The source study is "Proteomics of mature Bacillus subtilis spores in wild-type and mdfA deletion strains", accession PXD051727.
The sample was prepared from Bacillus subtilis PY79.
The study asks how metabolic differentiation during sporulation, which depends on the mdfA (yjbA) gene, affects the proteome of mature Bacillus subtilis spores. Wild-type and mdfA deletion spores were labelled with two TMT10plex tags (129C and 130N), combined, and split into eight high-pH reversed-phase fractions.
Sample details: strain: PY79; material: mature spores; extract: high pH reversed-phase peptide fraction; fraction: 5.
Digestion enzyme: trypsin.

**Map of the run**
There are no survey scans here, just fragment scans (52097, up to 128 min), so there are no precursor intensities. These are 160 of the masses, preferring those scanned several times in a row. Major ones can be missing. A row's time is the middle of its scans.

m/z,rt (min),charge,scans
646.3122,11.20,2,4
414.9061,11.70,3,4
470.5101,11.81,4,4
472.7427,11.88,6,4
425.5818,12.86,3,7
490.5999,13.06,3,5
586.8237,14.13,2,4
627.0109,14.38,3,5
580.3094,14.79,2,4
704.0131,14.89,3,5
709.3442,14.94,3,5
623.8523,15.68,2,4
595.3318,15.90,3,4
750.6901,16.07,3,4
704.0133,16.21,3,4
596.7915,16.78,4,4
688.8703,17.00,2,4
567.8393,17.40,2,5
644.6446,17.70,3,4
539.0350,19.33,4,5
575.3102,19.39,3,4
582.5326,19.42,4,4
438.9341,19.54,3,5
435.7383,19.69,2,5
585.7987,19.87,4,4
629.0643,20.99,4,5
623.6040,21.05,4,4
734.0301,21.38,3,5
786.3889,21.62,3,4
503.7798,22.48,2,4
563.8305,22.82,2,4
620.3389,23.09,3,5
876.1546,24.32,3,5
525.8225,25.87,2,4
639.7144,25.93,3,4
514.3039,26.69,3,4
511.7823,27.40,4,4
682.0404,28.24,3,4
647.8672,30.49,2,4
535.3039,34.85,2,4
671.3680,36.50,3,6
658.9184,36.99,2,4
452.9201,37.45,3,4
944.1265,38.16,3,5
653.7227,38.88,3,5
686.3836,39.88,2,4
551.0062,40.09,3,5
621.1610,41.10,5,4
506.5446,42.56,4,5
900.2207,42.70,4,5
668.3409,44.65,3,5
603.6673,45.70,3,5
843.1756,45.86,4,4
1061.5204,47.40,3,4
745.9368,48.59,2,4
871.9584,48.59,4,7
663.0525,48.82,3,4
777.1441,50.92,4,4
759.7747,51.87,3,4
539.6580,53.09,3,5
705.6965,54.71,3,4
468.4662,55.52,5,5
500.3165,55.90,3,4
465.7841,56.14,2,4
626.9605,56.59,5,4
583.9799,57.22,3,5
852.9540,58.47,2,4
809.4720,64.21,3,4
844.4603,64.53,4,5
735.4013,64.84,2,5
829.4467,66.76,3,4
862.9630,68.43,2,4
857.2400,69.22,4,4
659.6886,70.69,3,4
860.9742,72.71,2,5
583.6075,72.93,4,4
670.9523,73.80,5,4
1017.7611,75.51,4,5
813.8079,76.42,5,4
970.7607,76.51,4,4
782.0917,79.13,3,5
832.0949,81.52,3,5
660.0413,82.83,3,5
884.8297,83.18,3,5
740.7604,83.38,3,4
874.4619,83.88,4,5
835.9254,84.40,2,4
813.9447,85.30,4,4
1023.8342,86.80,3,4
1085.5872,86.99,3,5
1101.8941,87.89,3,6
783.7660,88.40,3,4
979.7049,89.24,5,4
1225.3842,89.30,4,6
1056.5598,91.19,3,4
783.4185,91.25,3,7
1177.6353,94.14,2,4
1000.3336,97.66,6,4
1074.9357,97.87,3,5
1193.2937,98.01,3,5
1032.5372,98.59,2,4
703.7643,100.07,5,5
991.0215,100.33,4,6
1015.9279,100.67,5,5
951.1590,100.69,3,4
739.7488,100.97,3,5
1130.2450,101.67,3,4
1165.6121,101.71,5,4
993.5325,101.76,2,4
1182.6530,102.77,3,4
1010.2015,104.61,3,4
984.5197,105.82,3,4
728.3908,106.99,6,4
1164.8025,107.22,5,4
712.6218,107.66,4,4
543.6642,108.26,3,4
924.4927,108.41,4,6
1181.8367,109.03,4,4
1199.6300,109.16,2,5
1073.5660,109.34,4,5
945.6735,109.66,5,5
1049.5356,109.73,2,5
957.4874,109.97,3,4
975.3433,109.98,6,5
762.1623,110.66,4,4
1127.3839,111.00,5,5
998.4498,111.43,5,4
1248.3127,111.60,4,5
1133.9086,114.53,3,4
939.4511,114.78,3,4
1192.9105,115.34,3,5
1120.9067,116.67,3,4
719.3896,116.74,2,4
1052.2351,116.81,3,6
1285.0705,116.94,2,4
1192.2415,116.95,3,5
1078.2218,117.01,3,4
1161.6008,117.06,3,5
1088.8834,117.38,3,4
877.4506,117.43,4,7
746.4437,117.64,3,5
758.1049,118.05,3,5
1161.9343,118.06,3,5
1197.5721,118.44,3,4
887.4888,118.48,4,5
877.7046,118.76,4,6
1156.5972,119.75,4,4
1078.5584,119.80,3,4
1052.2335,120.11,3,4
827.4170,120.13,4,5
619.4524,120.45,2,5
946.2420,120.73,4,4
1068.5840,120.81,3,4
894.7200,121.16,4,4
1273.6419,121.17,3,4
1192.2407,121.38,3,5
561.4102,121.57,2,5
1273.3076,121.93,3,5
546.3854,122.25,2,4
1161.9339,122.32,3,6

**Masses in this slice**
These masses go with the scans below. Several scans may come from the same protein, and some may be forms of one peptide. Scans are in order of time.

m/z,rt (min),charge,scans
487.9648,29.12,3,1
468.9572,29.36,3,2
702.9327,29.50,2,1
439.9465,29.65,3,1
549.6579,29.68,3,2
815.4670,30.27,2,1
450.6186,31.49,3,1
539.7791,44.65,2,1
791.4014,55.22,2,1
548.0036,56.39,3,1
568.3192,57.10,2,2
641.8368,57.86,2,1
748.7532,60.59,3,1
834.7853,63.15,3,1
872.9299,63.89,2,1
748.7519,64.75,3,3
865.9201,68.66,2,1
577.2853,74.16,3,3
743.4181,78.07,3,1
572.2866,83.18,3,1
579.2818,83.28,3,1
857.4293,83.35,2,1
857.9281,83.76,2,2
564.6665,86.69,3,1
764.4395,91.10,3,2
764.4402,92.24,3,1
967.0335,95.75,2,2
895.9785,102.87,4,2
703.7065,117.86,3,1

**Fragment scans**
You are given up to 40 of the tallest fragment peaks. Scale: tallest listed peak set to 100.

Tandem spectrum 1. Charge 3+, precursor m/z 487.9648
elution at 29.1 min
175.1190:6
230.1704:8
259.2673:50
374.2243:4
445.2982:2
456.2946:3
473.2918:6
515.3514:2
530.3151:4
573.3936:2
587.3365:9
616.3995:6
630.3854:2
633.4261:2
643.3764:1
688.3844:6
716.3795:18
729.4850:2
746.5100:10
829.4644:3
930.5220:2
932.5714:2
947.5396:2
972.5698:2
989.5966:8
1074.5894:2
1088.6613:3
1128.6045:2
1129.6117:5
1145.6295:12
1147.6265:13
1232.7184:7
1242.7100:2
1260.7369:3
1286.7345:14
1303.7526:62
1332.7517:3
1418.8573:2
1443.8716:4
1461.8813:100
What each peak is: y(1) +R (175.1190); y(3) +TK[+229.1629] (633.4261); y(4) +I (746.5100); y(6) +GE (932.5714); y(7) +G (989.5966); y(8) +V (1088.6613); b(2) +[+229.1629]-GS (374.2243); b(3) +V (473.2918); b(4) +G (530.3151); b(5) +G (587.3365); b(6) +E (716.3795); b(7) +I (829.4644); y(2)-NH3 (515.3514); y(3)-NH3 (616.3995); y(4)-NH3 (729.4850); y(7)-NH3 (972.5698); a(3) (445.2982); a(6) (688.3844); prec (1461.8813); tag ion (230.1704)
Matches: {"[+229.1629]-GSVGGEITK[+229.1629]R": 0.99}
Source protein: Small, acid-soluble spore protein A (sspA, P04831) (or a close relative)

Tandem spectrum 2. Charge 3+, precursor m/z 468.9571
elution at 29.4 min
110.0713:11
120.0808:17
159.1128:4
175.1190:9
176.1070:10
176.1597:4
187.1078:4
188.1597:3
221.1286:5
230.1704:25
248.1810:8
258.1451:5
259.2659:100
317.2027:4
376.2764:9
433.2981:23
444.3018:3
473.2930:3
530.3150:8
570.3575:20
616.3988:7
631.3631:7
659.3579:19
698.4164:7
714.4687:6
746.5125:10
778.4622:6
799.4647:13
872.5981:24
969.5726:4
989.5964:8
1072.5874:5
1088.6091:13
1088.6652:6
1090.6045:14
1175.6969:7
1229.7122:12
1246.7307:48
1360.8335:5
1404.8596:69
Compared with scan 1, the neutral mass is about 57.02 Da lighter. Shared peaks include scan 1's y(1), y(4), y(7) and y(8). Moved by the same mass: that scan's b(2) to 317.2027 (b(1) here), b(4) to 473.2930 (b(3) here), b(5) to 530.3150 (b(4) here), b(6) to 659.3579 (b(5) here).
What each peak is: y(1) +R (175.1190); y(4) +ITK[+229.1629] (746.5125); y(7) +GGE (989.5964); y(8) +V (1088.6652); b(1) +[+229.1629]-S (317.2027); b(3) +VG (473.2930); b(4) +G (530.3150); b(5) +E (659.3579); y(3)-NH3 (616.3988); a(5) (631.3631); prec (1404.8596); tag ion (230.1704)
Matches: {"[+229.1629]-SVGGEITK[+229.1629]R": 0.90}
Source protein: Small, acid-soluble spore protein A (sspA, P04831) (or a close relative)

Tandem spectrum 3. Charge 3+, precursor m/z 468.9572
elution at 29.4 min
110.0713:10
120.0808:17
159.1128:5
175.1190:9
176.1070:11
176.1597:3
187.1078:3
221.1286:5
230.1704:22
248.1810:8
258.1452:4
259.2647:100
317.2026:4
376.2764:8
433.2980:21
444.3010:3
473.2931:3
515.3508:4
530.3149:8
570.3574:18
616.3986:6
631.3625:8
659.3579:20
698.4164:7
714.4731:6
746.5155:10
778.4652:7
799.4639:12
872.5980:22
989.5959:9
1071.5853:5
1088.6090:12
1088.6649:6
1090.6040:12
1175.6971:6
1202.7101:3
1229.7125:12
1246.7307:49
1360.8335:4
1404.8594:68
Same precursor as scan 2 and at about the same time. Recurring here: scan 2's b(1), b(3), b(4), b(5), y(1), y(4), y(7) and y(8).
What each peak is: y(1) +R (175.1190); y(4) +ITK[+229.1629] (746.5155); y(7) +GGE (989.5959); y(8) +V (1088.6649); b(1) +[+229.1629]-S (317.2026); b(3) +VG (473.2931); b(4) +G (530.3149); b(5) +E (659.3579); y(2)-NH3 (515.3508); y(3)-NH3 (616.3986); a(5) (631.3625); prec (1404.8594); tag ion (230.1704)
Matches: {"[+229.1629]-SVGGEITK[+229.1629]R": 0.90}
Source protein: Small, acid-soluble spore protein A (sspA, P04831) (or a close relative)

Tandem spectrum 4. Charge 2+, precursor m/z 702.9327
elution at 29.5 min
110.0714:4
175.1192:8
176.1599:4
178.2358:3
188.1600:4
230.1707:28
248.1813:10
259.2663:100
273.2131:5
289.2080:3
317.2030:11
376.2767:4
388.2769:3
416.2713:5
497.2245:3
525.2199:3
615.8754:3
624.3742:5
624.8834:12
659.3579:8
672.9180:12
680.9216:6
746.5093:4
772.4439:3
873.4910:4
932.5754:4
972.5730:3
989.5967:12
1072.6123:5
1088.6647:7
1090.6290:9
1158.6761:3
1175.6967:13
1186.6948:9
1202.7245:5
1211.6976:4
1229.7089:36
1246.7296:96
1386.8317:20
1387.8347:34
The same neutral mass as scan 3, in a different charge state and at about the same time. The peaks in common include that scan's b(1), b(5), y(1), y(4), y(7) and y(8).
What each peak is: y(1) +R (175.1192); y(4) +ITK[+229.1629] (746.5093); y(6) +GE (932.5754); y(7) +G (989.5967); y(8) +V (1088.6647); b(1) +[+229.1629]-S (317.2030); b(2) +V (416.2713); b(5) +GGE (659.3579); b(6) +I (772.4439); b(7) +T (873.4910); b(8)^2 +K[+229.1629] (615.8754); y(7)-NH3 (972.5730); a(1) (289.2080); a(2) (388.2769); tag ion (230.1707)
Matches: {"[+229.1629]-SVGGEITK[+229.1629]R": 0.99}
Source protein: Small, acid-soluble spore protein A (sspA, P04831) (or a close relative)

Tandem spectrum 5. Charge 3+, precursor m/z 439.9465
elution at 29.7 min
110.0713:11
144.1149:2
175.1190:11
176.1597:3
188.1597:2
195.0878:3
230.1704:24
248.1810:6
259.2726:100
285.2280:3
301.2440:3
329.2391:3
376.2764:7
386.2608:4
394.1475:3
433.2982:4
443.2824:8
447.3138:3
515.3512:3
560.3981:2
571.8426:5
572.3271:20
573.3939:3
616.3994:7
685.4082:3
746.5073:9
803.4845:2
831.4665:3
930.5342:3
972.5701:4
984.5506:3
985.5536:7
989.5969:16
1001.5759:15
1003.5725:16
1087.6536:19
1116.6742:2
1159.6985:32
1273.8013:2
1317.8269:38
Compared with scan 2, the neutral mass is about 87.03 Da lighter. Shared peaks include scan 2's y(1), y(4) and y(7). Shifted by that mass: that scan's b(3) to 386.2608 (b(2) here), b(4) to 443.2824 (b(3) here), b(5) to 572.3271 (b(4) here).
What each peak is: y(1) +R (175.1190); y(4) +ITK[+229.1629] (746.5073); y(7) +GGE (989.5969); b(1) +[+229.1629]-V (329.2391); b(2) +G (386.2608); b(3) +G (443.2824); b(4) +E (572.3271); b(5) +I (685.4082); y(2)-NH3 (515.3512); y(3)-NH3 (616.3994); y(7)-NH3 (972.5701); a(1) (301.2440); prec (1317.8269); tag ion (230.1704)
Matches: {"[+229.1629]-VGGEITK[+229.1629]R": 0.99}
Source protein: Small, acid-soluble spore protein A (sspA, P04831) (or a close relative)

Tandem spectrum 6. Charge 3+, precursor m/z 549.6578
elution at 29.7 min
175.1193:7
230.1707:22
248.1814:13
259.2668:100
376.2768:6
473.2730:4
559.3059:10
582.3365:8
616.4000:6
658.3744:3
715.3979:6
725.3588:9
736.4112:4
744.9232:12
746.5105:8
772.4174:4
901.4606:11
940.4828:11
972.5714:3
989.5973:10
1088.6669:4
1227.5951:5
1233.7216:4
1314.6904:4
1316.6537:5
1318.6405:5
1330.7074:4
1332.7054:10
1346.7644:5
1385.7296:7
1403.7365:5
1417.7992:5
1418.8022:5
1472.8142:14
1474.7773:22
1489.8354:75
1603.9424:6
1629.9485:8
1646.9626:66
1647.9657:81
Relative to scan 1, the neutral mass is about 185.08 Da heavier. The peaks in common include scan 1's y(1), y(4), y(7) and y(8). Moved by the same mass: scan 1's b(2) to 559.3059 (b(4) here), b(3) to 658.3744 (b(5) here), b(4) to 715.3979 (b(6) here), b(5) to 772.4174 (b(7) here), b(6) to 901.4606 (b(8) here).
What each peak is: y(1) +R (175.1193); y(4) +ITK[+229.1629] (746.5105); y(7) +GGE (989.5973); y(8) +V (1088.6669); y(11) +NGS (1346.7644); b(4) (559.3059); b(5) +V (658.3744); b(6) +G (715.3979); b(7) +G (772.4174); b(8) +E (901.4606); y(3)-NH3 (616.4000); y(7)-NH3 (972.5714); prec (1646.9626); tag ion (230.1707); prec iso1 (1647.9657)
Matches: {"[+229.1629]-ANGSVGGEITK[+229.1629]R": 0.90}
Source protein: Small, acid-soluble spore protein A (sspA, P04831) (or a close relative)

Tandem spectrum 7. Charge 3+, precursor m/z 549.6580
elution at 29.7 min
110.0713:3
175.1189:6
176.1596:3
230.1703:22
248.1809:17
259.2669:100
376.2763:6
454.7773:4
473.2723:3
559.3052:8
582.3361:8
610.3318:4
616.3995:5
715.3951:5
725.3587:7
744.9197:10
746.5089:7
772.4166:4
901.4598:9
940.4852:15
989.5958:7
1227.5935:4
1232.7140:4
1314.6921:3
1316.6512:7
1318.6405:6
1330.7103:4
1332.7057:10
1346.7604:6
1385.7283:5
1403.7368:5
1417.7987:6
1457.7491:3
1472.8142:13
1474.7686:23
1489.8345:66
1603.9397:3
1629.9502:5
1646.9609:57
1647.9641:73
Same precursor as scan 6 and at about the same time. Shared peaks include that scan's b(4), b(6), b(7), b(8), y(1), y(4), y(7) and y(11).
What each peak is: y(1) +R (175.1189); y(4) +ITK[+229.1629] (746.5089); y(7) +GGE (989.5958); y(10) +GSV (1232.7140); y(11) +N (1346.7604); b(4) (559.3052); b(6) +VG (715.3951); b(7) +G (772.4166); b(8) +E (901.4598); y(3)-NH3 (616.3995); prec (1646.9609); tag ion (230.1703); prec iso1 (1647.9641)
Matches: {"[+229.1629]-ANGSVGGEITK[+229.1629]R": 0.90}
Source protein: Small, acid-soluble spore protein A (sspA, P04831) (or a close relative)

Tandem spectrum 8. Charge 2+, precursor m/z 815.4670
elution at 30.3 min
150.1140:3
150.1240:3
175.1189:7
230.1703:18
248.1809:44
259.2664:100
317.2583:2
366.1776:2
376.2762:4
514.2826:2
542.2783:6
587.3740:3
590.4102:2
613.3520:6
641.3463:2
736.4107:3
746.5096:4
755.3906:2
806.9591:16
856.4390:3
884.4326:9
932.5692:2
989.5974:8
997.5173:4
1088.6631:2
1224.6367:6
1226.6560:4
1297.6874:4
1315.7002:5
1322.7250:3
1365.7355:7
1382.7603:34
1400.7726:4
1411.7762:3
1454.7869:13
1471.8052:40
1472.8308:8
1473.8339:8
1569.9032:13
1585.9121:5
Compared with scan 6, the neutral mass is about 17.03 Da lighter. Recurring here: scan 6's y(1), y(4), y(7) and y(8). Shifted by that mass: that scan's b(4) to 542.2783, b(5) to 641.3463, b(7) to 755.3906, b(8) to 884.4326.
What each peak is: y(1) +R (175.1189); y(4) +ITK[+229.1629] (746.5096); y(6) +GE (932.5692); y(7) +G (989.5974); y(8) +V (1088.6631); b(4) (542.2783); b(5) +V (641.3463); b(7) +GG (755.3906); b(8) +E (884.4326); b(9) +I (997.5173); a(4) (514.2826); a(5) (613.3520); a(8) (856.4390); prec-NH3^2 (806.9591); tag ion (230.1703)
Matches: {"[+229.1629]-AN[-17.0265]GSVGGEITK[+229.1629]R": 0.70}
Source protein: Small, acid-soluble spore protein A (sspA, P04831) (or a close relative), if the peptide is right

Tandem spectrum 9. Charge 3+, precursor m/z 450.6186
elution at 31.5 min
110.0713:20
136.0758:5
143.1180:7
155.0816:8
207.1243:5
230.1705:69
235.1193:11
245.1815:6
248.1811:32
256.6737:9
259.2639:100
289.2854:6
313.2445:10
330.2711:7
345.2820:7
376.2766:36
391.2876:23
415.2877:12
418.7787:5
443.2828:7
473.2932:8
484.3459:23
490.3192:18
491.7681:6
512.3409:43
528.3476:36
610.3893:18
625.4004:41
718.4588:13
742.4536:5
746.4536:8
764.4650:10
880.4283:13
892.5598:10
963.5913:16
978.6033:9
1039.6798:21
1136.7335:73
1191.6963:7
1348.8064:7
What each peak is: no assignments
Matches: unknown

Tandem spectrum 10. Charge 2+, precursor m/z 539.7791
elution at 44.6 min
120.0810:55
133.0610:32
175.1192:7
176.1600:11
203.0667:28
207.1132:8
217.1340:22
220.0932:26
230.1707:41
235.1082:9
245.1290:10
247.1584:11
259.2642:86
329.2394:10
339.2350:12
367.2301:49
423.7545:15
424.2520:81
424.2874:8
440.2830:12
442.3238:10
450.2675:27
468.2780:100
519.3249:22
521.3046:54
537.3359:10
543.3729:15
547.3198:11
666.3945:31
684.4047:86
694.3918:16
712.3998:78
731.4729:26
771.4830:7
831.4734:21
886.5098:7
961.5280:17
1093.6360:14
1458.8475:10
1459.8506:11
What each peak is: y(1) +N (133.0610); y(2) +S (220.0932); b(1) +[+229.1629]-H (367.2301); b(2) +T (468.2780); b(4) +PF (712.3998); y(2)-NH3 (203.0667); b(2)-H2O (450.2675); b(3)-H2O (547.3198); b(4)-H2O (694.3918); a(1) (339.2350); a(2) (440.2830); a(3) (537.3359); a(4) (684.4047); internal FS-CO (207.1132); internal PF-CO (217.1340); internal FS (235.1082); internal PF (245.1290); immonium F (120.0810); tag ion (230.1707)
Matches: {"[+229.1629]-HTPFFSN": 0.98}
Source protein: Elongation factor Tu (tuf, P33166)

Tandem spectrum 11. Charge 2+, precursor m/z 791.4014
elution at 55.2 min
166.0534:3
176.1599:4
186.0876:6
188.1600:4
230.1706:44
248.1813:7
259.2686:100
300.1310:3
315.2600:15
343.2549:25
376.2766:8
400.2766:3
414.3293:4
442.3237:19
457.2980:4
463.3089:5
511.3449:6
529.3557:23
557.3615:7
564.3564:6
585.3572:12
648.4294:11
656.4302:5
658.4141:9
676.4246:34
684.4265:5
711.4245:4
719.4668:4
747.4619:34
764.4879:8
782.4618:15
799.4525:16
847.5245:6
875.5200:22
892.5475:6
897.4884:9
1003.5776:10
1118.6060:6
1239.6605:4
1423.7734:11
What each peak is: b(1) +[+229.1629]-L (343.2549); b(2) +V (442.3237); b(3) +S (529.3557); b(4) +F (676.4246); b(5) +A (747.4619); b(6) +Q (875.5200); b(7) +Q (1003.5776); y(2)-H2O (186.0876); y(4)-H2O (300.1310); b(3)-H2O (511.3449); b(4)-H2O (658.4141); a(1) (315.2600); a(2) (414.3293); a(4) (648.4294); a(5) (719.4668); a(6) (847.5245); tag ion (230.1706)
Matches: {"[+229.1629]-LVSFAQQNM[+15.9949]GGGQ": 0.99}
Source protein: Small, acid-soluble spore protein A (sspA, P04831)

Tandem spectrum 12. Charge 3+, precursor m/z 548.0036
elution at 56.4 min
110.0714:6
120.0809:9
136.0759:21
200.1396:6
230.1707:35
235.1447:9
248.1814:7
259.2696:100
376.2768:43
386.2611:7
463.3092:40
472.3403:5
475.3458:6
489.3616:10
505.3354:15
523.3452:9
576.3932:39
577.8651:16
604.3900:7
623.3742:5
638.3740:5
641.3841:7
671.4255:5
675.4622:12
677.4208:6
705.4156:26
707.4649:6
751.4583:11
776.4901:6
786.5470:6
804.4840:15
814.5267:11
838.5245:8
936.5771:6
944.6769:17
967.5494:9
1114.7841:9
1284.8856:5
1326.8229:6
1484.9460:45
What each peak is: y(1) +K[+229.1629] (376.2768); y(2) +S (463.3092); y(3) +L (576.3932); y(4) +V (675.4622); y(5) +Y (838.5245); b(2) +FK[+229.1629] (505.3354); b(4) +AE (705.4156); b(5) +V (804.4840); b(6) +Y (967.5494); a(4) (677.4208); a(5) (776.4901); immonium F (120.0809); immonium Y (136.0759); tag ion (230.1707)
Matches: {"FK[+229.1629]AEVYVLSK[+229.1629]": 0.99}
Source protein: Elongation factor Tu (tuf, P33166)

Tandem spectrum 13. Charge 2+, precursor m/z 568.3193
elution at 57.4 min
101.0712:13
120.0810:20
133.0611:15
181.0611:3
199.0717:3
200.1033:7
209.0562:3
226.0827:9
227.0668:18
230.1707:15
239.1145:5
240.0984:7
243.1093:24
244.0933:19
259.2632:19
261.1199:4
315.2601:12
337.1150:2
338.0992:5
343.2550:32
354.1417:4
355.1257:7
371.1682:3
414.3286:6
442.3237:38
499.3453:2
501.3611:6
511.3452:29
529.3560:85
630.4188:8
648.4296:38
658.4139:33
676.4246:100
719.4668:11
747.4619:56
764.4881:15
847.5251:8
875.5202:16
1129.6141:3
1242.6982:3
Compared with scan 11, the neutral mass is about 446.16 Da lighter. Shared peaks include scan 11's b(1), b(2), b(3), b(4), b(5) and b(6).
What each peak is: y(1) +N (133.0611); y(2) +Q (261.1199); b(1) +[+229.1629]-L (343.2550); b(2) +V (442.3237); b(3) +S (529.3560); b(4) +F (676.4246); b(5) +A (747.4619); b(6) +Q (875.5202); y(2)-H2O (243.1093); y(2)-NH3 (244.0933); y(3)-H2O (371.1682); b(3)-H2O (511.3452); b(4)-H2O (658.4139); a(1) (315.2601); a(2) (414.3286); a(3) (501.3611); a(4) (648.4296); a(5) (719.4668); a(6) (847.5251); internal AQ (200.1033); immonium Q (101.0712); immonium F (120.0810); tag ion (230.1707)
Matches: {"[+229.1629]-LVSFAQQN": 0.99}
Source protein: Small, acid-soluble spore protein A (sspA, P04831) (or a close relative)

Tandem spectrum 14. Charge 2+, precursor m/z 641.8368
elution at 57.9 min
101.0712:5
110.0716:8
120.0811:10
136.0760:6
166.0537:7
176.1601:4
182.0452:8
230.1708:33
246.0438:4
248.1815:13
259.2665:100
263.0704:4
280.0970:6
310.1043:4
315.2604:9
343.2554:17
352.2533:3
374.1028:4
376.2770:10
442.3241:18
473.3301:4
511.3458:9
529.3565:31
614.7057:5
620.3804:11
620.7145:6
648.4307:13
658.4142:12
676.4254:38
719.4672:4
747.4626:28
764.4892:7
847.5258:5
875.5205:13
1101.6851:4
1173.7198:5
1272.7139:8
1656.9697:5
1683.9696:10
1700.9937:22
Against scan 11, the neutral mass is about 299.13 Da lighter. Shared peaks include scan 11's b(1), b(2), b(3), b(4), b(5) and b(6).
What each peak is: y(1) +M[+15.9949] (166.0537); y(2) +N (280.0970); b(1) +[+229.1629]-L (343.2554); b(2) +V (442.3241); b(3) +S (529.3565); b(4) +F (676.4254); b(5) +A (747.4626); b(6) +Q (875.5205); y(2)-NH3 (263.0704); b(3)-H2O (511.3458); b(4)-H2O (658.4142); a(1) (315.2604); a(4) (648.4307); a(5) (719.4672); a(6) (847.5258); immonium Q (101.0712); immonium F (120.0811); tag ion (230.1708)
Matches: {"[+229.1629]-LVSFAQQNM[+15.9949]": 0.99}
Source protein: Small, acid-soluble spore protein A (sspA, P04831) (or a close relative)

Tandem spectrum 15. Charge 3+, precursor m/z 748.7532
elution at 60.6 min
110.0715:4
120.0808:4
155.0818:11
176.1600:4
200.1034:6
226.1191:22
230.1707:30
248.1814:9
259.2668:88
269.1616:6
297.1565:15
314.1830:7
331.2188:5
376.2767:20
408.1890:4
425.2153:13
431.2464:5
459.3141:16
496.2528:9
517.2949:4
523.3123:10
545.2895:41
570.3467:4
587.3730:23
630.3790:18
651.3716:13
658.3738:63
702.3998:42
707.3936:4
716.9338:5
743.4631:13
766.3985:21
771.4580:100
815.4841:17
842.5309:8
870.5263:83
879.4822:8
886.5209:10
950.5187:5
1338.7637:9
What each peak is: y(1) +K[+229.1629] (376.2767); y(2) +M[+15.9949] (523.3123); y(3) +Q (651.3716); y(4) +D (766.3985); y(5) +I (879.4822); y(6) +A (950.5187); b(2) +[+229.1629]-SN (431.2464); b(3) +N (545.2895); b(4) +L (658.3738); b(5) +L (771.4580); b(6) +V (870.5263); y(2)-CH4SO (459.3141); y(3)-CH4SO (587.3730); y(4)-CH4SO (702.3998); y(5)-CH4SO (815.4841); y(6)-CH4SO (886.5209); a(3) (517.2949); a(4) (630.3790); a(5) (743.4631); a(6) (842.5309); internal PG (155.0818); internal AQ (200.1034); internal PGA (226.1191); internal PGAA (297.1565); internal PGAAQ (425.2153); internal PGAAQA (496.2528); tag ion (230.1707)
Matches: {"[+229.1629]-SNNLLVPGAAQAIDQM[+15.9949]K[+229.1629]": 0.99}
Source protein: Small, acid-soluble spore protein A (sspA, P04831)

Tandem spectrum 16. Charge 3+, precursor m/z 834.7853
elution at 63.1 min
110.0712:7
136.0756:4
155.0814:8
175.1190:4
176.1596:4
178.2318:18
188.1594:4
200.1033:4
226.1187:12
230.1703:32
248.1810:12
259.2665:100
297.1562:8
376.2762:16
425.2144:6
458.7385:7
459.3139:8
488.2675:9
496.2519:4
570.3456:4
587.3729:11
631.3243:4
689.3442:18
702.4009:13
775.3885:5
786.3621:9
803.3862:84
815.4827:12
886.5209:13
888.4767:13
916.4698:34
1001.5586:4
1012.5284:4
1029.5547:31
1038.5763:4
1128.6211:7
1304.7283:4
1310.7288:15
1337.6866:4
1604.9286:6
Relative to scan 15, this peptide measures about 258.10 Da heavier. Recurring here: scan 15's y(1). Shifted by that mass: that scan's b(2) to 689.3442 (b(5) here), b(3) to 803.3862 (b(6) here), b(4) to 916.4698 (b(7) here), b(5) to 1029.5547 (b(8) here), b(6) to 1128.6211 (b(9) here).
What each peak is: y(1) +K[+229.1629] (376.2762); b(3) +[+229.1629]-SGN (488.2675); b(5) +SN (689.3442); b(6) +N (803.3862); b(7) +L (916.4698); b(8) +L (1029.5547); b(9) +V (1128.6211); y(2)-CH4SO (459.3139); y(3)-CH4SO (587.3729); y(4)-CH4SO (702.4009); y(5)-CH4SO (815.4827); y(6)-CH4SO (886.5209); y(11)-CH4SO (1310.7288); b(6)-NH3 (786.3621); b(8)-NH3 (1012.5284); a(6) (775.3885); a(7) (888.4767); a(8) (1001.5586); internal GAA (200.1033); internal PGA (226.1187); internal PGAA (297.1562); internal PGAAQ (425.2144); internal PGAAQA (496.2519); tag ion (230.1703)
Matches: {"[+229.1629]-SGNSNNLLVPGAAQAIDQM[+15.9949]K[+229.1629]": 0.85, "[+229.1629]-SGNSNNLLVP[+15.9949]GAAQAIDQMK[+229.1629]": 0.05}
Source protein: Small, acid-soluble spore protein A (sspA, P04831)

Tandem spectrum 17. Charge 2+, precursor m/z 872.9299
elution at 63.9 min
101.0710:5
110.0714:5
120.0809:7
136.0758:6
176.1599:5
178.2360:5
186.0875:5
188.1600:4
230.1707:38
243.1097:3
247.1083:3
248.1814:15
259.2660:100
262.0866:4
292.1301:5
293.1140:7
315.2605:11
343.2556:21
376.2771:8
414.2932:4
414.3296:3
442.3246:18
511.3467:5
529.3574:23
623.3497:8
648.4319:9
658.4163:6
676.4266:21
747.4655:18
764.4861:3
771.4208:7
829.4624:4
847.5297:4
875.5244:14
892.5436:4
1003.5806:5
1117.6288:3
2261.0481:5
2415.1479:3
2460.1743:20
What each peak is: b(1) +[+229.1629]-L (343.2556); b(2) +V (442.3246); b(3) +S (529.3574); b(4) +F (676.4266); b(5) +A (747.4655); b(6) +Q (875.5244); b(7) +Q (1003.5806); b(3)-H2O (511.3467); b(4)-H2O (658.4163); a(1) (315.2605); a(2) (414.3296); a(4) (648.4319); a(6) (847.5297); internal GGQ (243.1097); internal M[+15.9949]GG (262.0866); immonium Q (101.0710); immonium F (120.0809); tag ion (230.1707)
Matches: {"[+229.1629]-LVSFAQQQ[+0.9840]M[+15.9949]GGGQF via the M+1 peak": 0.45, "[+229.1629]-LVSFAQQQM[+15.9949]GGGQ[+0.9840]F via the M+1 peak": 0.40}
Source protein: a variant or close relative of Small, acid-soluble spore protein A (sspA, P04831)

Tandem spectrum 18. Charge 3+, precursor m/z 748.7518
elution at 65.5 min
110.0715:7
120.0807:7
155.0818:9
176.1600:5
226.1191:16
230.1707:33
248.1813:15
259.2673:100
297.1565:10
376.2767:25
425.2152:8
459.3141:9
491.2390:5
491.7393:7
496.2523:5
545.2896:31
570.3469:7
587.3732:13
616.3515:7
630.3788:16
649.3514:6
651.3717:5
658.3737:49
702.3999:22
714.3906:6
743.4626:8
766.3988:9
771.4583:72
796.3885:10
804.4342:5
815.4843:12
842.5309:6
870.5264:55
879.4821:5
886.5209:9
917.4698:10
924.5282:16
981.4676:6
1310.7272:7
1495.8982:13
The same precursor as scan 15, but 5 min later. Recurring here: that scan's b(3), b(4), b(5), b(6), y(1), y(3), y(4) and y(5).
What each peak is: y(1) +K[+229.1629] (376.2767); y(3) +QM[+15.9949] (651.3717); y(4) +D (766.3988); y(5) +I (879.4821); b(3) +[+229.1629]-SNN (545.2896); b(4) +L (658.3737); b(5) +L (771.4583); b(6) +V (870.5264); y(2)-CH4SO (459.3141); y(3)-CH4SO (587.3732); y(4)-CH4SO (702.3999); y(5)-CH4SO (815.4843); y(6)-CH4SO (886.5209); y(11)-CH4SO (1310.7272); a(4) (630.3788); a(5) (743.4626); a(6) (842.5309); internal PGA (226.1191); internal PGAA (297.1565); internal PGAAQ (425.2152); internal PGAAQA (496.2523); tag ion (230.1707)
Matches: {"[+229.1629]-SNNLLVPGAAQAIDQM[+15.9949]K[+229.1629]": 0.99}
Source protein: Small, acid-soluble spore protein A (sspA, P04831)

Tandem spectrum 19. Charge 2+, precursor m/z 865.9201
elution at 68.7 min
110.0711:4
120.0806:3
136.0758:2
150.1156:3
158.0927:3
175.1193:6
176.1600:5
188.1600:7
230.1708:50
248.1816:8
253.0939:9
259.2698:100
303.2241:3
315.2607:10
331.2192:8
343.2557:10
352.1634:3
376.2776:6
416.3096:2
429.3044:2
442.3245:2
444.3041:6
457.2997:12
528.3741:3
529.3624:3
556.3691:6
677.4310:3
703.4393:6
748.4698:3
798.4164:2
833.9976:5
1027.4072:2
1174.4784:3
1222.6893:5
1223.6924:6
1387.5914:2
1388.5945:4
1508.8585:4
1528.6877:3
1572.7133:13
What each peak is: no assignments
Matches: no reliable match

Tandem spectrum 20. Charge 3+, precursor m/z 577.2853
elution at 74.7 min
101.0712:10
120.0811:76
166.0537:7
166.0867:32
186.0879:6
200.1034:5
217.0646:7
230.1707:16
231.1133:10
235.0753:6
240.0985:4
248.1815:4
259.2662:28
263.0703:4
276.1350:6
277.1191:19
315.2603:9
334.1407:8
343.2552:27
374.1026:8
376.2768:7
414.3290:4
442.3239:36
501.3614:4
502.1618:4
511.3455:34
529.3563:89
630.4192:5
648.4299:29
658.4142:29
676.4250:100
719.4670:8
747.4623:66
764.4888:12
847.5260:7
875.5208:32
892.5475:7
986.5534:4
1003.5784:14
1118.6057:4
What each peak is: y(1) +F (166.0867); b(1) +[+229.1629]-L (343.2552); b(2) +V (442.3239); b(3) +S (529.3563); b(4) +F (676.4250); b(5) +A (747.4623); b(8) +EQN (1118.6057); y(2)-H2O (276.1350); y(2)-NH3 (277.1191); y(3)-NH3 (334.1407); b(3)-H2O (511.3455); b(4)-H2O (658.4142); b(7)-H2O (986.5534); a(1) (315.2603); a(2) (414.3290); a(3) (501.3614); a(4) (648.4299); a(5) (719.4670); internal GQ (186.0879); immonium Q (101.0712); immonium F (120.0811); tag ion (230.1707)
Matches: {"[+229.1629]-LVSFAEQNM[+15.9949]GGGQF": 0.95}
Source protein: Small, acid-soluble spore protein A (sspA, P04831) (or a close relative)

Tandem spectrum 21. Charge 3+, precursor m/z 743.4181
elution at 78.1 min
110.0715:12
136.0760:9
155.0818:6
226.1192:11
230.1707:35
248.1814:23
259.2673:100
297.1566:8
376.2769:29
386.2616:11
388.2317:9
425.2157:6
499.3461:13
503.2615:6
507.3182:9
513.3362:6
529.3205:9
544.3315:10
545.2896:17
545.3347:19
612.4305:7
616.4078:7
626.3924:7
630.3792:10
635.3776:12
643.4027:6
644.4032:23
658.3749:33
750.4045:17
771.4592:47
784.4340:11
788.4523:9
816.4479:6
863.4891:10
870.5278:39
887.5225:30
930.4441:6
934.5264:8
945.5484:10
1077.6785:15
Relative to scan 18, the neutral mass is about 16.00 Da lighter. Shared peaks include scan 18's b(3), b(4), b(5), b(6) and y(1). Moved by the same mass: scan 18's y(3) to 635.3776, y(4) to 750.4045, y(5) to 863.4891.
What each peak is: y(1) +K[+229.1629] (376.2769); y(2) +M (507.3182); y(3) +Q (635.3776); y(4) +D (750.4045); y(5) +I (863.4891); y(6) +A (934.5264); b(3) +[+229.1629]-SNN (545.2896); b(4) +L (658.3749); b(5) +L (771.4592); b(6) +V (870.5278); a(4) (630.3792); internal PGA (226.1192); internal PGAA (297.1566); internal PGAAQ (425.2157); tag ion (230.1707)
Matches: {"[+229.1629]-SNNLLVPGAAQAIDQMK[+229.1629]": 0.99}
Source protein: Small, acid-soluble spore protein A (sspA, P04831)

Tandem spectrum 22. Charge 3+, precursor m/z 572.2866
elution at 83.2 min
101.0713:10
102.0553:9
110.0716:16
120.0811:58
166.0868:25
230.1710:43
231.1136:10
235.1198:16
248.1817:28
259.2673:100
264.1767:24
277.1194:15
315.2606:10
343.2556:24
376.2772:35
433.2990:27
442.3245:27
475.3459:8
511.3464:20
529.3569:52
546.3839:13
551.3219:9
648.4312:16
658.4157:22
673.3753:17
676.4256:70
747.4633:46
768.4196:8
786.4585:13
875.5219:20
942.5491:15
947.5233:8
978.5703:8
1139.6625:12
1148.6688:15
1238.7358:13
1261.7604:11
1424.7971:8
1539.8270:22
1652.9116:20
What each peak is: y(1) +F (166.0868); b(1) +[+229.1629]-L (343.2556); b(2) +V (442.3245); b(3) +S (529.3569); b(4) +F (676.4256); b(5) +A (747.4633); y(2)-NH3 (277.1194); b(3)-H2O (511.3464); b(4)-H2O (658.4157); a(1) (315.2606); a(4) (648.4312); immonium Q (101.0713); immonium E (102.0553); immonium F (120.0811); tag ion (230.1710)
Matches: {"[+229.1629]-LVSFAEQNMGGGQF via the M+1 peak": 0.85}
Source protein: Small, acid-soluble spore protein A (sspA, P04831) (or a close relative)

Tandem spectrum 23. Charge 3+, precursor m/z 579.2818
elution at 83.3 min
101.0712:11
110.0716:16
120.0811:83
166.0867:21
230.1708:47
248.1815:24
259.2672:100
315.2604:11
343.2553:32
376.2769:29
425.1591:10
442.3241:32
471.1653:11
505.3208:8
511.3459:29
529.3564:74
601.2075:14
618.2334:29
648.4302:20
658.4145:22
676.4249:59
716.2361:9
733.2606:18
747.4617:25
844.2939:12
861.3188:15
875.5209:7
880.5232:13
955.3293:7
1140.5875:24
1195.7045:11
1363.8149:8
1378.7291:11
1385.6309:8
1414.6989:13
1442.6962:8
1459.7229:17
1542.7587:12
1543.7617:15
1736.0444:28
Against scan 20, this peptide measures about 5.99 Da heavier. The peaks in common include scan 20's b(1), b(2), b(3), b(4), b(5) and y(1).
What each peak is: y(1) +F (166.0867); b(1) +[+229.1629]-L (343.2553); b(2) +V (442.3241); b(3) +S (529.3564); b(4) +F (676.4249); b(5) +A (747.4617); b(8) +E[+21.9819]QN (1140.5875); b(12) (1442.6962); b(3)-H2O (511.3459); b(4)-H2O (658.4145); a(1) (315.2604); a(4) (648.4302); a(12) (1414.6989); immonium Q (101.0712); immonium F (120.0811); tag ion (230.1708)
Matches: {"[+229.1629]-LVSFAEQNMGGGQF with a sodium ion in place of a proton (+21.982 Da); the site is not settled": 0.80, "[+229.1629]-LVSFAQENMGGGQF + a sodium ion in place of a proton (+21.982 Da) (site open)": 0.10}
Source protein: Small, acid-soluble spore protein A (sspA, P04831) (or a close relative), if the peptide is right

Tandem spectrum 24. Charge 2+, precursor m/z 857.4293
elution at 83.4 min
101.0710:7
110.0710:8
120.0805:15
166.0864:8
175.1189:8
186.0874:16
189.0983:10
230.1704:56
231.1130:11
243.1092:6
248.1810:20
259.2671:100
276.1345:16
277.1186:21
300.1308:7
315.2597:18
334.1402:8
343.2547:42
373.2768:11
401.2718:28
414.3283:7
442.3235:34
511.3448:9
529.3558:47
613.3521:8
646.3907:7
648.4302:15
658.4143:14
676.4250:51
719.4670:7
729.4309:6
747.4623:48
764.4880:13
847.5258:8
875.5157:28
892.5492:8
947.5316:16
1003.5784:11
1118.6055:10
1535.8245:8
Against scan 20, the neutral mass is about 15.99 Da lighter. Shared peaks include that scan's b(1), b(2), b(3), b(4), b(5), b(8) and y(1).
What each peak is: y(1) +F (166.0864); b(1) +[+229.1629]-L (343.2547); b(2) +V (442.3235); b(3) +S (529.3558); b(4) +F (676.4250); b(5) +A (747.4623); b(8) +EQN (1118.6055); y(2)-H2O (276.1345); y(2)-NH3 (277.1186); y(3)-NH3 (334.1402); b(3)-H2O (511.3448); b(4)-H2O (658.4143); a(1) (315.2597); a(2) (414.3283); a(4) (648.4302); a(5) (719.4670); internal GQ (186.0874); internal QN (243.1092); internal GGGQ (300.1308); immonium Q (101.0710); immonium F (120.0805); tag ion (230.1704)
Matches: {"[+229.1629]-LVSFAEQNMGGGQF": 0.85, "[+229.1629]-LVSFAQQNMGGGQF via the M+1 peak": 0.10}
Source protein: Small, acid-soluble spore protein A (sspA, P04831) (or a close relative)

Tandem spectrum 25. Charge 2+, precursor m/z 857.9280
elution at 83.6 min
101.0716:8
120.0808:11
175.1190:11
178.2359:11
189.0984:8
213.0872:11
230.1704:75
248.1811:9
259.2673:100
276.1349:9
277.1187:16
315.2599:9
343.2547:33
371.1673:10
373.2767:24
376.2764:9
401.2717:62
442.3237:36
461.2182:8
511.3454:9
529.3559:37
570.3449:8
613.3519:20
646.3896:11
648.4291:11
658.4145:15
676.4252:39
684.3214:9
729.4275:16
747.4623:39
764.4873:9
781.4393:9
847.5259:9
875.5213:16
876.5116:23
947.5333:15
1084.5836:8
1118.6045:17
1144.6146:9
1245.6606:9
What each peak is: b(1) +[+229.1629]-L (343.2547); b(2) +V (442.3237); b(3) +S (529.3559); b(4) +F (676.4252); b(5) +A (747.4623); b(6) +E (876.5116); b(8) +QN (1118.6045); y(2)-H2O (276.1349); y(2)-NH3 (277.1187); b(3)-H2O (511.3454); b(4)-H2O (658.4145); a(1) (315.2599); a(4) (648.4291); immonium Q (101.0716); immonium F (120.0808); tag ion (230.1704)
Matches: {"[+229.1629]-LVSFAEQNMGGGQF via the M+1 peak": 0.99}
Source protein: Small, acid-soluble spore protein A (sspA, P04831) (or a close relative)

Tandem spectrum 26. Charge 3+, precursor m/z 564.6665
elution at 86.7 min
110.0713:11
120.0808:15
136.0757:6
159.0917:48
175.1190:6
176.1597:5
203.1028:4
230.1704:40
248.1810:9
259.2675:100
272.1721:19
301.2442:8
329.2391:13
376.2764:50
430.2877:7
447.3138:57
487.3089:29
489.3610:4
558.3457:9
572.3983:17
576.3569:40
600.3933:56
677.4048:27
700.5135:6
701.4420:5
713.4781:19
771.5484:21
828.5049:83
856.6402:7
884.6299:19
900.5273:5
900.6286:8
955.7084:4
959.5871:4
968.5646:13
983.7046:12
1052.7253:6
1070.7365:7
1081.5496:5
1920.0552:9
What each peak is: y(1) +K[+229.1629] (376.2764); y(2) +A (447.3138); y(3) +E (576.3569); y(4) +T (677.4048); b(1) +[+229.1629]-V (329.2391); b(2) +T (430.2877); b(3) +G (487.3089); b(4) +L (600.3933); b(5) +L (713.4781); b(6) +D (828.5049); y(3)-H2O (558.3457); a(1) (301.2442); a(4) (572.3983); immonium W (159.0917); tag ion (230.1704)
Matches: {"[+229.1629]-VTGLLDWTEAK[+229.1629] via the M+1 peak": 0.99}
Source protein: Uncharacterized protein YcbJ (ycbJ, P42242)

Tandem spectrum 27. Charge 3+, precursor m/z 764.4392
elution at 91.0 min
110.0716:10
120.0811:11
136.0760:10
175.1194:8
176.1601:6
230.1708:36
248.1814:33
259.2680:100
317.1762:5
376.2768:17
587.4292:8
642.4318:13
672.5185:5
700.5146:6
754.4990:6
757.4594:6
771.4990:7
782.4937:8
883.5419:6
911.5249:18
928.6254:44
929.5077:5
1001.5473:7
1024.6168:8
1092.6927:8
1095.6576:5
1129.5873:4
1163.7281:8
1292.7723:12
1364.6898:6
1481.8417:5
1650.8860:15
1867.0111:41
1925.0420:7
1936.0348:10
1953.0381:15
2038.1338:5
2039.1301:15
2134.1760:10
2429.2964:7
What each peak is: y(1) +R (175.1194); y(6) (642.4318); y(7) +N[+0.9840] (757.4594); y(9) +GD (929.5077); y(11) +EA (1129.5873); b(1) +[+229.1629]-K[+229.1629] (587.4292); b(2) +L (700.5146); b(4) +LD (928.6254); a(2) (672.5185); immonium Y (136.0760); tag ion (230.1708)
Matches: {"[+229.1629]-K[+229.1629]LLDYAEAGDN[+0.9840]IGALLR": 0.99}
Source protein: Elongation factor Tu (tuf, P33166)

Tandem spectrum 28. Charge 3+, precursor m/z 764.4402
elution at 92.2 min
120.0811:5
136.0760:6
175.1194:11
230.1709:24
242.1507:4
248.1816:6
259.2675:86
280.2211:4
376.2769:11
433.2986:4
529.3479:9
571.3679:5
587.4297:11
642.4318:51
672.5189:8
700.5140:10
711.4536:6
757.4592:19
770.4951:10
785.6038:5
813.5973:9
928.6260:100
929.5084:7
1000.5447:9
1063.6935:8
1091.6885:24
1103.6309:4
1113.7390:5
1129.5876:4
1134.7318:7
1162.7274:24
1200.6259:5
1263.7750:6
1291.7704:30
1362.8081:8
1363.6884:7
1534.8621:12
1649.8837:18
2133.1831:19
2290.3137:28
The same precursor as scan 27. Shared peaks include that scan's b(1), b(2), b(4), y(1), y(6), y(7), y(9) and y(11).
What each peak is: y(1) +R (175.1194); y(5) (529.3479); y(6) +I (642.4318); y(7) +N[+0.9840] (757.4592); y(9) +GD (929.5084); y(10) +A (1000.5447); y(11) +E (1129.5876); y(12) +A (1200.6259); y(13) +Y (1363.6884); b(1) +[+229.1629]-K[+229.1629] (587.4297); b(2) +L (700.5140); b(3) +L (813.5973); b(4) +D (928.6260); b(5) +Y (1091.6885); b(6) +A (1162.7274); b(7) +E (1291.7704); b(8) +A (1362.8081); b(10) +GD (1534.8621); b(11) +N[+0.9840] (1649.8837); a(2) (672.5189); a(3) (785.6038); a(5) (1063.6935); a(6) (1134.7318); a(7) (1263.7750); internal IGA (242.1507); immonium Y (136.0760); tag ion (230.1709)
Matches: {"[+229.1629]-K[+229.1629]LLDYAEAGDN[+0.9840]IGALLR": 0.99}
Source protein: Elongation factor Tu (tuf, P33166)

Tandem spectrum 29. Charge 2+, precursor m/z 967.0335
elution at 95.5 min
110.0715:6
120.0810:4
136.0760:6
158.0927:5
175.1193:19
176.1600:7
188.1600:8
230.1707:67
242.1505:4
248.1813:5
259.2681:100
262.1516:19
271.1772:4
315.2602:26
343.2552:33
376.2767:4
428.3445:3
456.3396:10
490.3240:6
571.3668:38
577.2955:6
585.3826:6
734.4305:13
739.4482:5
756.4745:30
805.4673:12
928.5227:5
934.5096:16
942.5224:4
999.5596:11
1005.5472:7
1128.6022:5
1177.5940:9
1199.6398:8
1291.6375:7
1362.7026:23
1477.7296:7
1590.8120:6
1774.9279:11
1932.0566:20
What each peak is: y(1) +R (175.1193); y(7) (756.4745); y(9) +GD (928.5227); y(10) +A (999.5596); y(11) +E (1128.6022); y(12) +A (1199.6398); y(13) +Y (1362.7026); y(14) +D (1477.7296); y(15) +L (1590.8120); b(1) +[+229.1629]-L (343.2552); b(2) +L (456.3396); b(3) +D (571.3668); b(4) +Y (734.4305); b(5) +A (805.4673); b(6) +E (934.5096); b(7) +A (1005.5472); b(9) +GD (1177.5940); b(10) +N (1291.6375); y(1)-NH3 (158.0927); y(2)-NH3 (271.1772); y(7)-NH3 (739.4482); a(1) (315.2602); a(2) (428.3445); internal IGA (242.1505); immonium Y (136.0760); tag ion (230.1707)
Matches: {"[+229.1629]-LLDYAEAGDNIGALLR": 0.99}
Source protein: Elongation factor Tu (tuf, P33166)

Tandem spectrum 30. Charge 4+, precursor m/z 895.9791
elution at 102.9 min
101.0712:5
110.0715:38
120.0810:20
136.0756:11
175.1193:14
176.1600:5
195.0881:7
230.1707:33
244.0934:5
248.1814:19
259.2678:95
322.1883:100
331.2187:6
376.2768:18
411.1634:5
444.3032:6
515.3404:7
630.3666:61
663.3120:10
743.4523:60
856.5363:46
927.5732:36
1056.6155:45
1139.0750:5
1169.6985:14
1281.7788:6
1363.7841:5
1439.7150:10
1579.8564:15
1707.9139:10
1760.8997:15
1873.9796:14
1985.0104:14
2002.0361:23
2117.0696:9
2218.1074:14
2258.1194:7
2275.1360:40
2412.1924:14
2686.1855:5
What each peak is: y(1) +R (175.1193); y(2) +F (322.1883); y(5) +PED (663.3120); y(16) (1760.8997); y(17) +I (1873.9796); y(18) +Q (2002.0361); y(19) +D (2117.0696); y(20) +T (2218.1074); y(21) +G (2275.1360); y(22) +H (2412.1924); b(1) +[+229.1629]-T (331.2187); b(2) +L (444.3032); b(3) +A (515.3404); b(4) +D (630.3666); b(5) +I (743.4523); b(6) +L (856.5363); b(7) +A (927.5732); b(8) +E (1056.6155); b(9) +L (1169.6985); b(11) +HG (1363.7841); b(13) +TD (1579.8564); b(14) +Q (1707.9139); y(18)-NH3 (1985.0104); y(21)-NH3 (2258.1194); internal HG (195.0881); internal DQ (244.0934); internal HGTD (411.1634); immonium Q (101.0712); immonium H (110.0715); immonium F (120.0810); tag ion (230.1707)
Matches: {"[+229.1629]-TLADILAELHGTDQISAGQSGIEVIRPEDFR": 0.99}
Source protein: Uncharacterized protein YcbJ (ycbJ, P42242)

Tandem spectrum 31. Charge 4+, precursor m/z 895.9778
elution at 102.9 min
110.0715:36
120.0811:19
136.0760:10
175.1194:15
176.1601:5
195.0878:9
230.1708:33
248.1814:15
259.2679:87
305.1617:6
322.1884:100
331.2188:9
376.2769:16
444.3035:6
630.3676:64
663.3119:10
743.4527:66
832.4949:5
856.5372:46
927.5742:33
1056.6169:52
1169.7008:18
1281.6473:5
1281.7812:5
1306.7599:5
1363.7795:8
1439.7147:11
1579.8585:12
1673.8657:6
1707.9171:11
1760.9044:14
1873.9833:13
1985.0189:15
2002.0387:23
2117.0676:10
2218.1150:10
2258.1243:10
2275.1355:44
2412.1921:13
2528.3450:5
The same precursor as scan 30 and at about the same time. Shared peaks include scan 30's y(5), y(16), y(17), y(18), y(19), y(20), y(21) and y(22).
What each peak is: y(1) +R (175.1194); y(2) +F (322.1884); y(5) +PED (663.3119); y(15) (1673.8657); y(16) +S (1760.9044); y(17) +I (1873.9833); y(18) +Q (2002.0387); y(19) +D (2117.0676); y(20) +T (2218.1150); y(21) +G (2275.1355); y(22) +H (2412.1921); b(1) +[+229.1629]-T (331.2188); b(2) +L (444.3035); b(4) +AD (630.3676); b(5) +I (743.4527); b(6) +L (856.5372); b(7) +A (927.5742); b(8) +E (1056.6169); b(9) +L (1169.7008); b(10) +H (1306.7599); b(11) +G (1363.7795); b(13) +TD (1579.8585); b(14) +Q (1707.9171); y(2)-NH3 (305.1617); y(18)-NH3 (1985.0189); y(21)-NH3 (2258.1243); internal HG (195.0878); immonium H (110.0715); immonium F (120.0811); tag ion (230.1708)
Matches: {"[+229.1629]-TLADILAELHGTDQISAGQSGIEVIRPEDFR": 0.99}
Source protein: Uncharacterized protein YcbJ (ycbJ, P42242)

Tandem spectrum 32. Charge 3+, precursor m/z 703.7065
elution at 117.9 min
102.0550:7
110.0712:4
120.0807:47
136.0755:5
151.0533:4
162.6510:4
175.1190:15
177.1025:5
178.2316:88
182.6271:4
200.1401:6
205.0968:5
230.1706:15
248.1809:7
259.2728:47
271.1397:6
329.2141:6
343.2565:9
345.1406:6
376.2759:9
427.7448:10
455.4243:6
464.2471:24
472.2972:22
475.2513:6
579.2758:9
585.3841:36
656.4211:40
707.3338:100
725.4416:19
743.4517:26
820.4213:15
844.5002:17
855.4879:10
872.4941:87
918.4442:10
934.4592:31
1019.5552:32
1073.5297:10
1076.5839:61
What each peak is: y(1) +R (175.1190); y(4) +TTS (464.2471); y(5) +D (579.2758); y(7) +GA (707.3338); y(8) +L (820.4213); y(9) +N (934.4592); b(1) +[+229.1629]-L (343.2565); b(2) +E (472.2972); b(3) +I (585.3841); b(4) +A (656.4211); b(5) +S (743.4517); b(6) +E (872.4941); b(7) +F (1019.5552); b(8) +G (1076.5839); y(11)-NH3 (1073.5297); b(5)-H2O (725.4416); a(6) (844.5002); internal FG-CO (177.1025); internal FG (205.0968); internal GVN (271.1397); internal GADT (345.1406); immonium E (102.0550); immonium F (120.0807); tag ion (230.1706)
Matches: {"[+229.1629]-LEIASEFGVNLGADTTSR": 0.99}
Source protein: Small, acid-soluble spore protein A (sspA, P04831) (or a close relative)

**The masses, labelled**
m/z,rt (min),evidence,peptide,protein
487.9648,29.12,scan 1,[+229.1629]-GSVGGEITK[+229.1629]R,sspA (or a close relative)
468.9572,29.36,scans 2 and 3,[+229.1629]-SVGGEITK[+229.1629]R,sspA (or a close relative)
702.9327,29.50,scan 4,[+229.1629]-SVGGEITK[+229.1629]R,sspA (or a close relative)
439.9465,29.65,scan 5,[+229.1629]-VGGEITK[+229.1629]R,sspA (or a close relative)
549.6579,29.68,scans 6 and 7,[+229.1629]-ANGSVGGEITK[+229.1629]R,sspA (or a close relative)
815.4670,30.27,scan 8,[+229.1629]-AN[-17.0265]GSVGGEITK[+229.1629]R (uncertain),"sspA (or a close relative), if the peptide is right"
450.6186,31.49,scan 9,not assigned,-
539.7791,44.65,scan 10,[+229.1629]-HTPFFSN,tuf
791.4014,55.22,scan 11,[+229.1629]-LVSFAQQNM[+15.9949]GGGQ,sspA
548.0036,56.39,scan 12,FK[+229.1629]AEVYVLSK[+229.1629],tuf
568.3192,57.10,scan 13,[+229.1629]-LVSFAQQN,sspA (or a close relative)
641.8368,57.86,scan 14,[+229.1629]-LVSFAQQNM[+15.9949],sspA (or a close relative)
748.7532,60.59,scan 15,[+229.1629]-SNNLLVPGAAQAIDQM[+15.9949]K[+229.1629],sspA
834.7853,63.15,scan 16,[+229.1629]-SGNSNNLLVPGAAQAIDQM[+15.9949]K[+229.1629] (site uncertain),sspA
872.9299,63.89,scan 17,[+229.1629]-LVSFAQQQ[+0.9840]M[+15.9949]GGGQF via the M+1 peak (uncertain),a variant or close relative of sspA
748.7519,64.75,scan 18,[+229.1629]-SNNLLVPGAAQAIDQM[+15.9949]K[+229.1629],sspA
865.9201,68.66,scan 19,not assigned,-
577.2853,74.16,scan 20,[+229.1629]-LVSFAEQNM[+15.9949]GGGQF,sspA (or a close relative)
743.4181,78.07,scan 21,[+229.1629]-SNNLLVPGAAQAIDQMK[+229.1629],sspA
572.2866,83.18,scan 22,[+229.1629]-LVSFAEQNMGGGQF via the M+1 peak,sspA (or a close relative)
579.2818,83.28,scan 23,[+229.1629]-LVSFAEQNMGGGQF with a sodium ion in place of a proton (+21.982 Da); the site is not settled (uncertain),"sspA (or a close relative), if the peptide is right"
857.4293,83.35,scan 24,[+229.1629]-LVSFAEQNMGGGQF,sspA (or a close relative)
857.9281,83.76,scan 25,[+229.1629]-LVSFAEQNMGGGQF via the M+1 peak,sspA (or a close relative)
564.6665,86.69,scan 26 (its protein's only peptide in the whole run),[+229.1629]-VTGLLDWTEAK[+229.1629] via the M+1 peak,ycbJ (rests on one peptide)
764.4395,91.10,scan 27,[+229.1629]-K[+229.1629]LLDYAEAGDN[+0.9840]IGALLR,tuf
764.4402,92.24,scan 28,[+229.1629]-K[+229.1629]LLDYAEAGDN[+0.9840]IGALLR,tuf
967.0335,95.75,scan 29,[+229.1629]-LLDYAEAGDNIGALLR,tuf
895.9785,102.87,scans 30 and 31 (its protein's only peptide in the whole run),[+229.1629]-TLADILAELHGTDQISAGQSGIEVIRPEDFR,ycbJ (rests on one peptide)
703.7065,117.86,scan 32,[+229.1629]-LEIASEFGVNLGADTTSR,sspA (or a close relative)

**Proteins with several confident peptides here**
- Scans 1, 2, 3, 4, 5, 6, 7, 11, 13, 14, 15, 16, 17, 18, 20, 21, 22, 24, 25 and 32: 12 peptides of Small, acid-soluble spore protein A (sspA, P04831) or of its close relatives. Scans 8 and 23 may belong here too.
- Scans 10, 12, 27, 28 and 29: 4 peptides of Elongation factor Tu (tuf, P33166). These scans cover residues 266-282, 307-316 and 322-328 of its 396 residues.
- Scans 26, 30 and 31: 2 peptides of Uncharacterized protein YcbJ (ycbJ, P42242). These scans cover residues 130-160 and 218-228 of its 306 residues.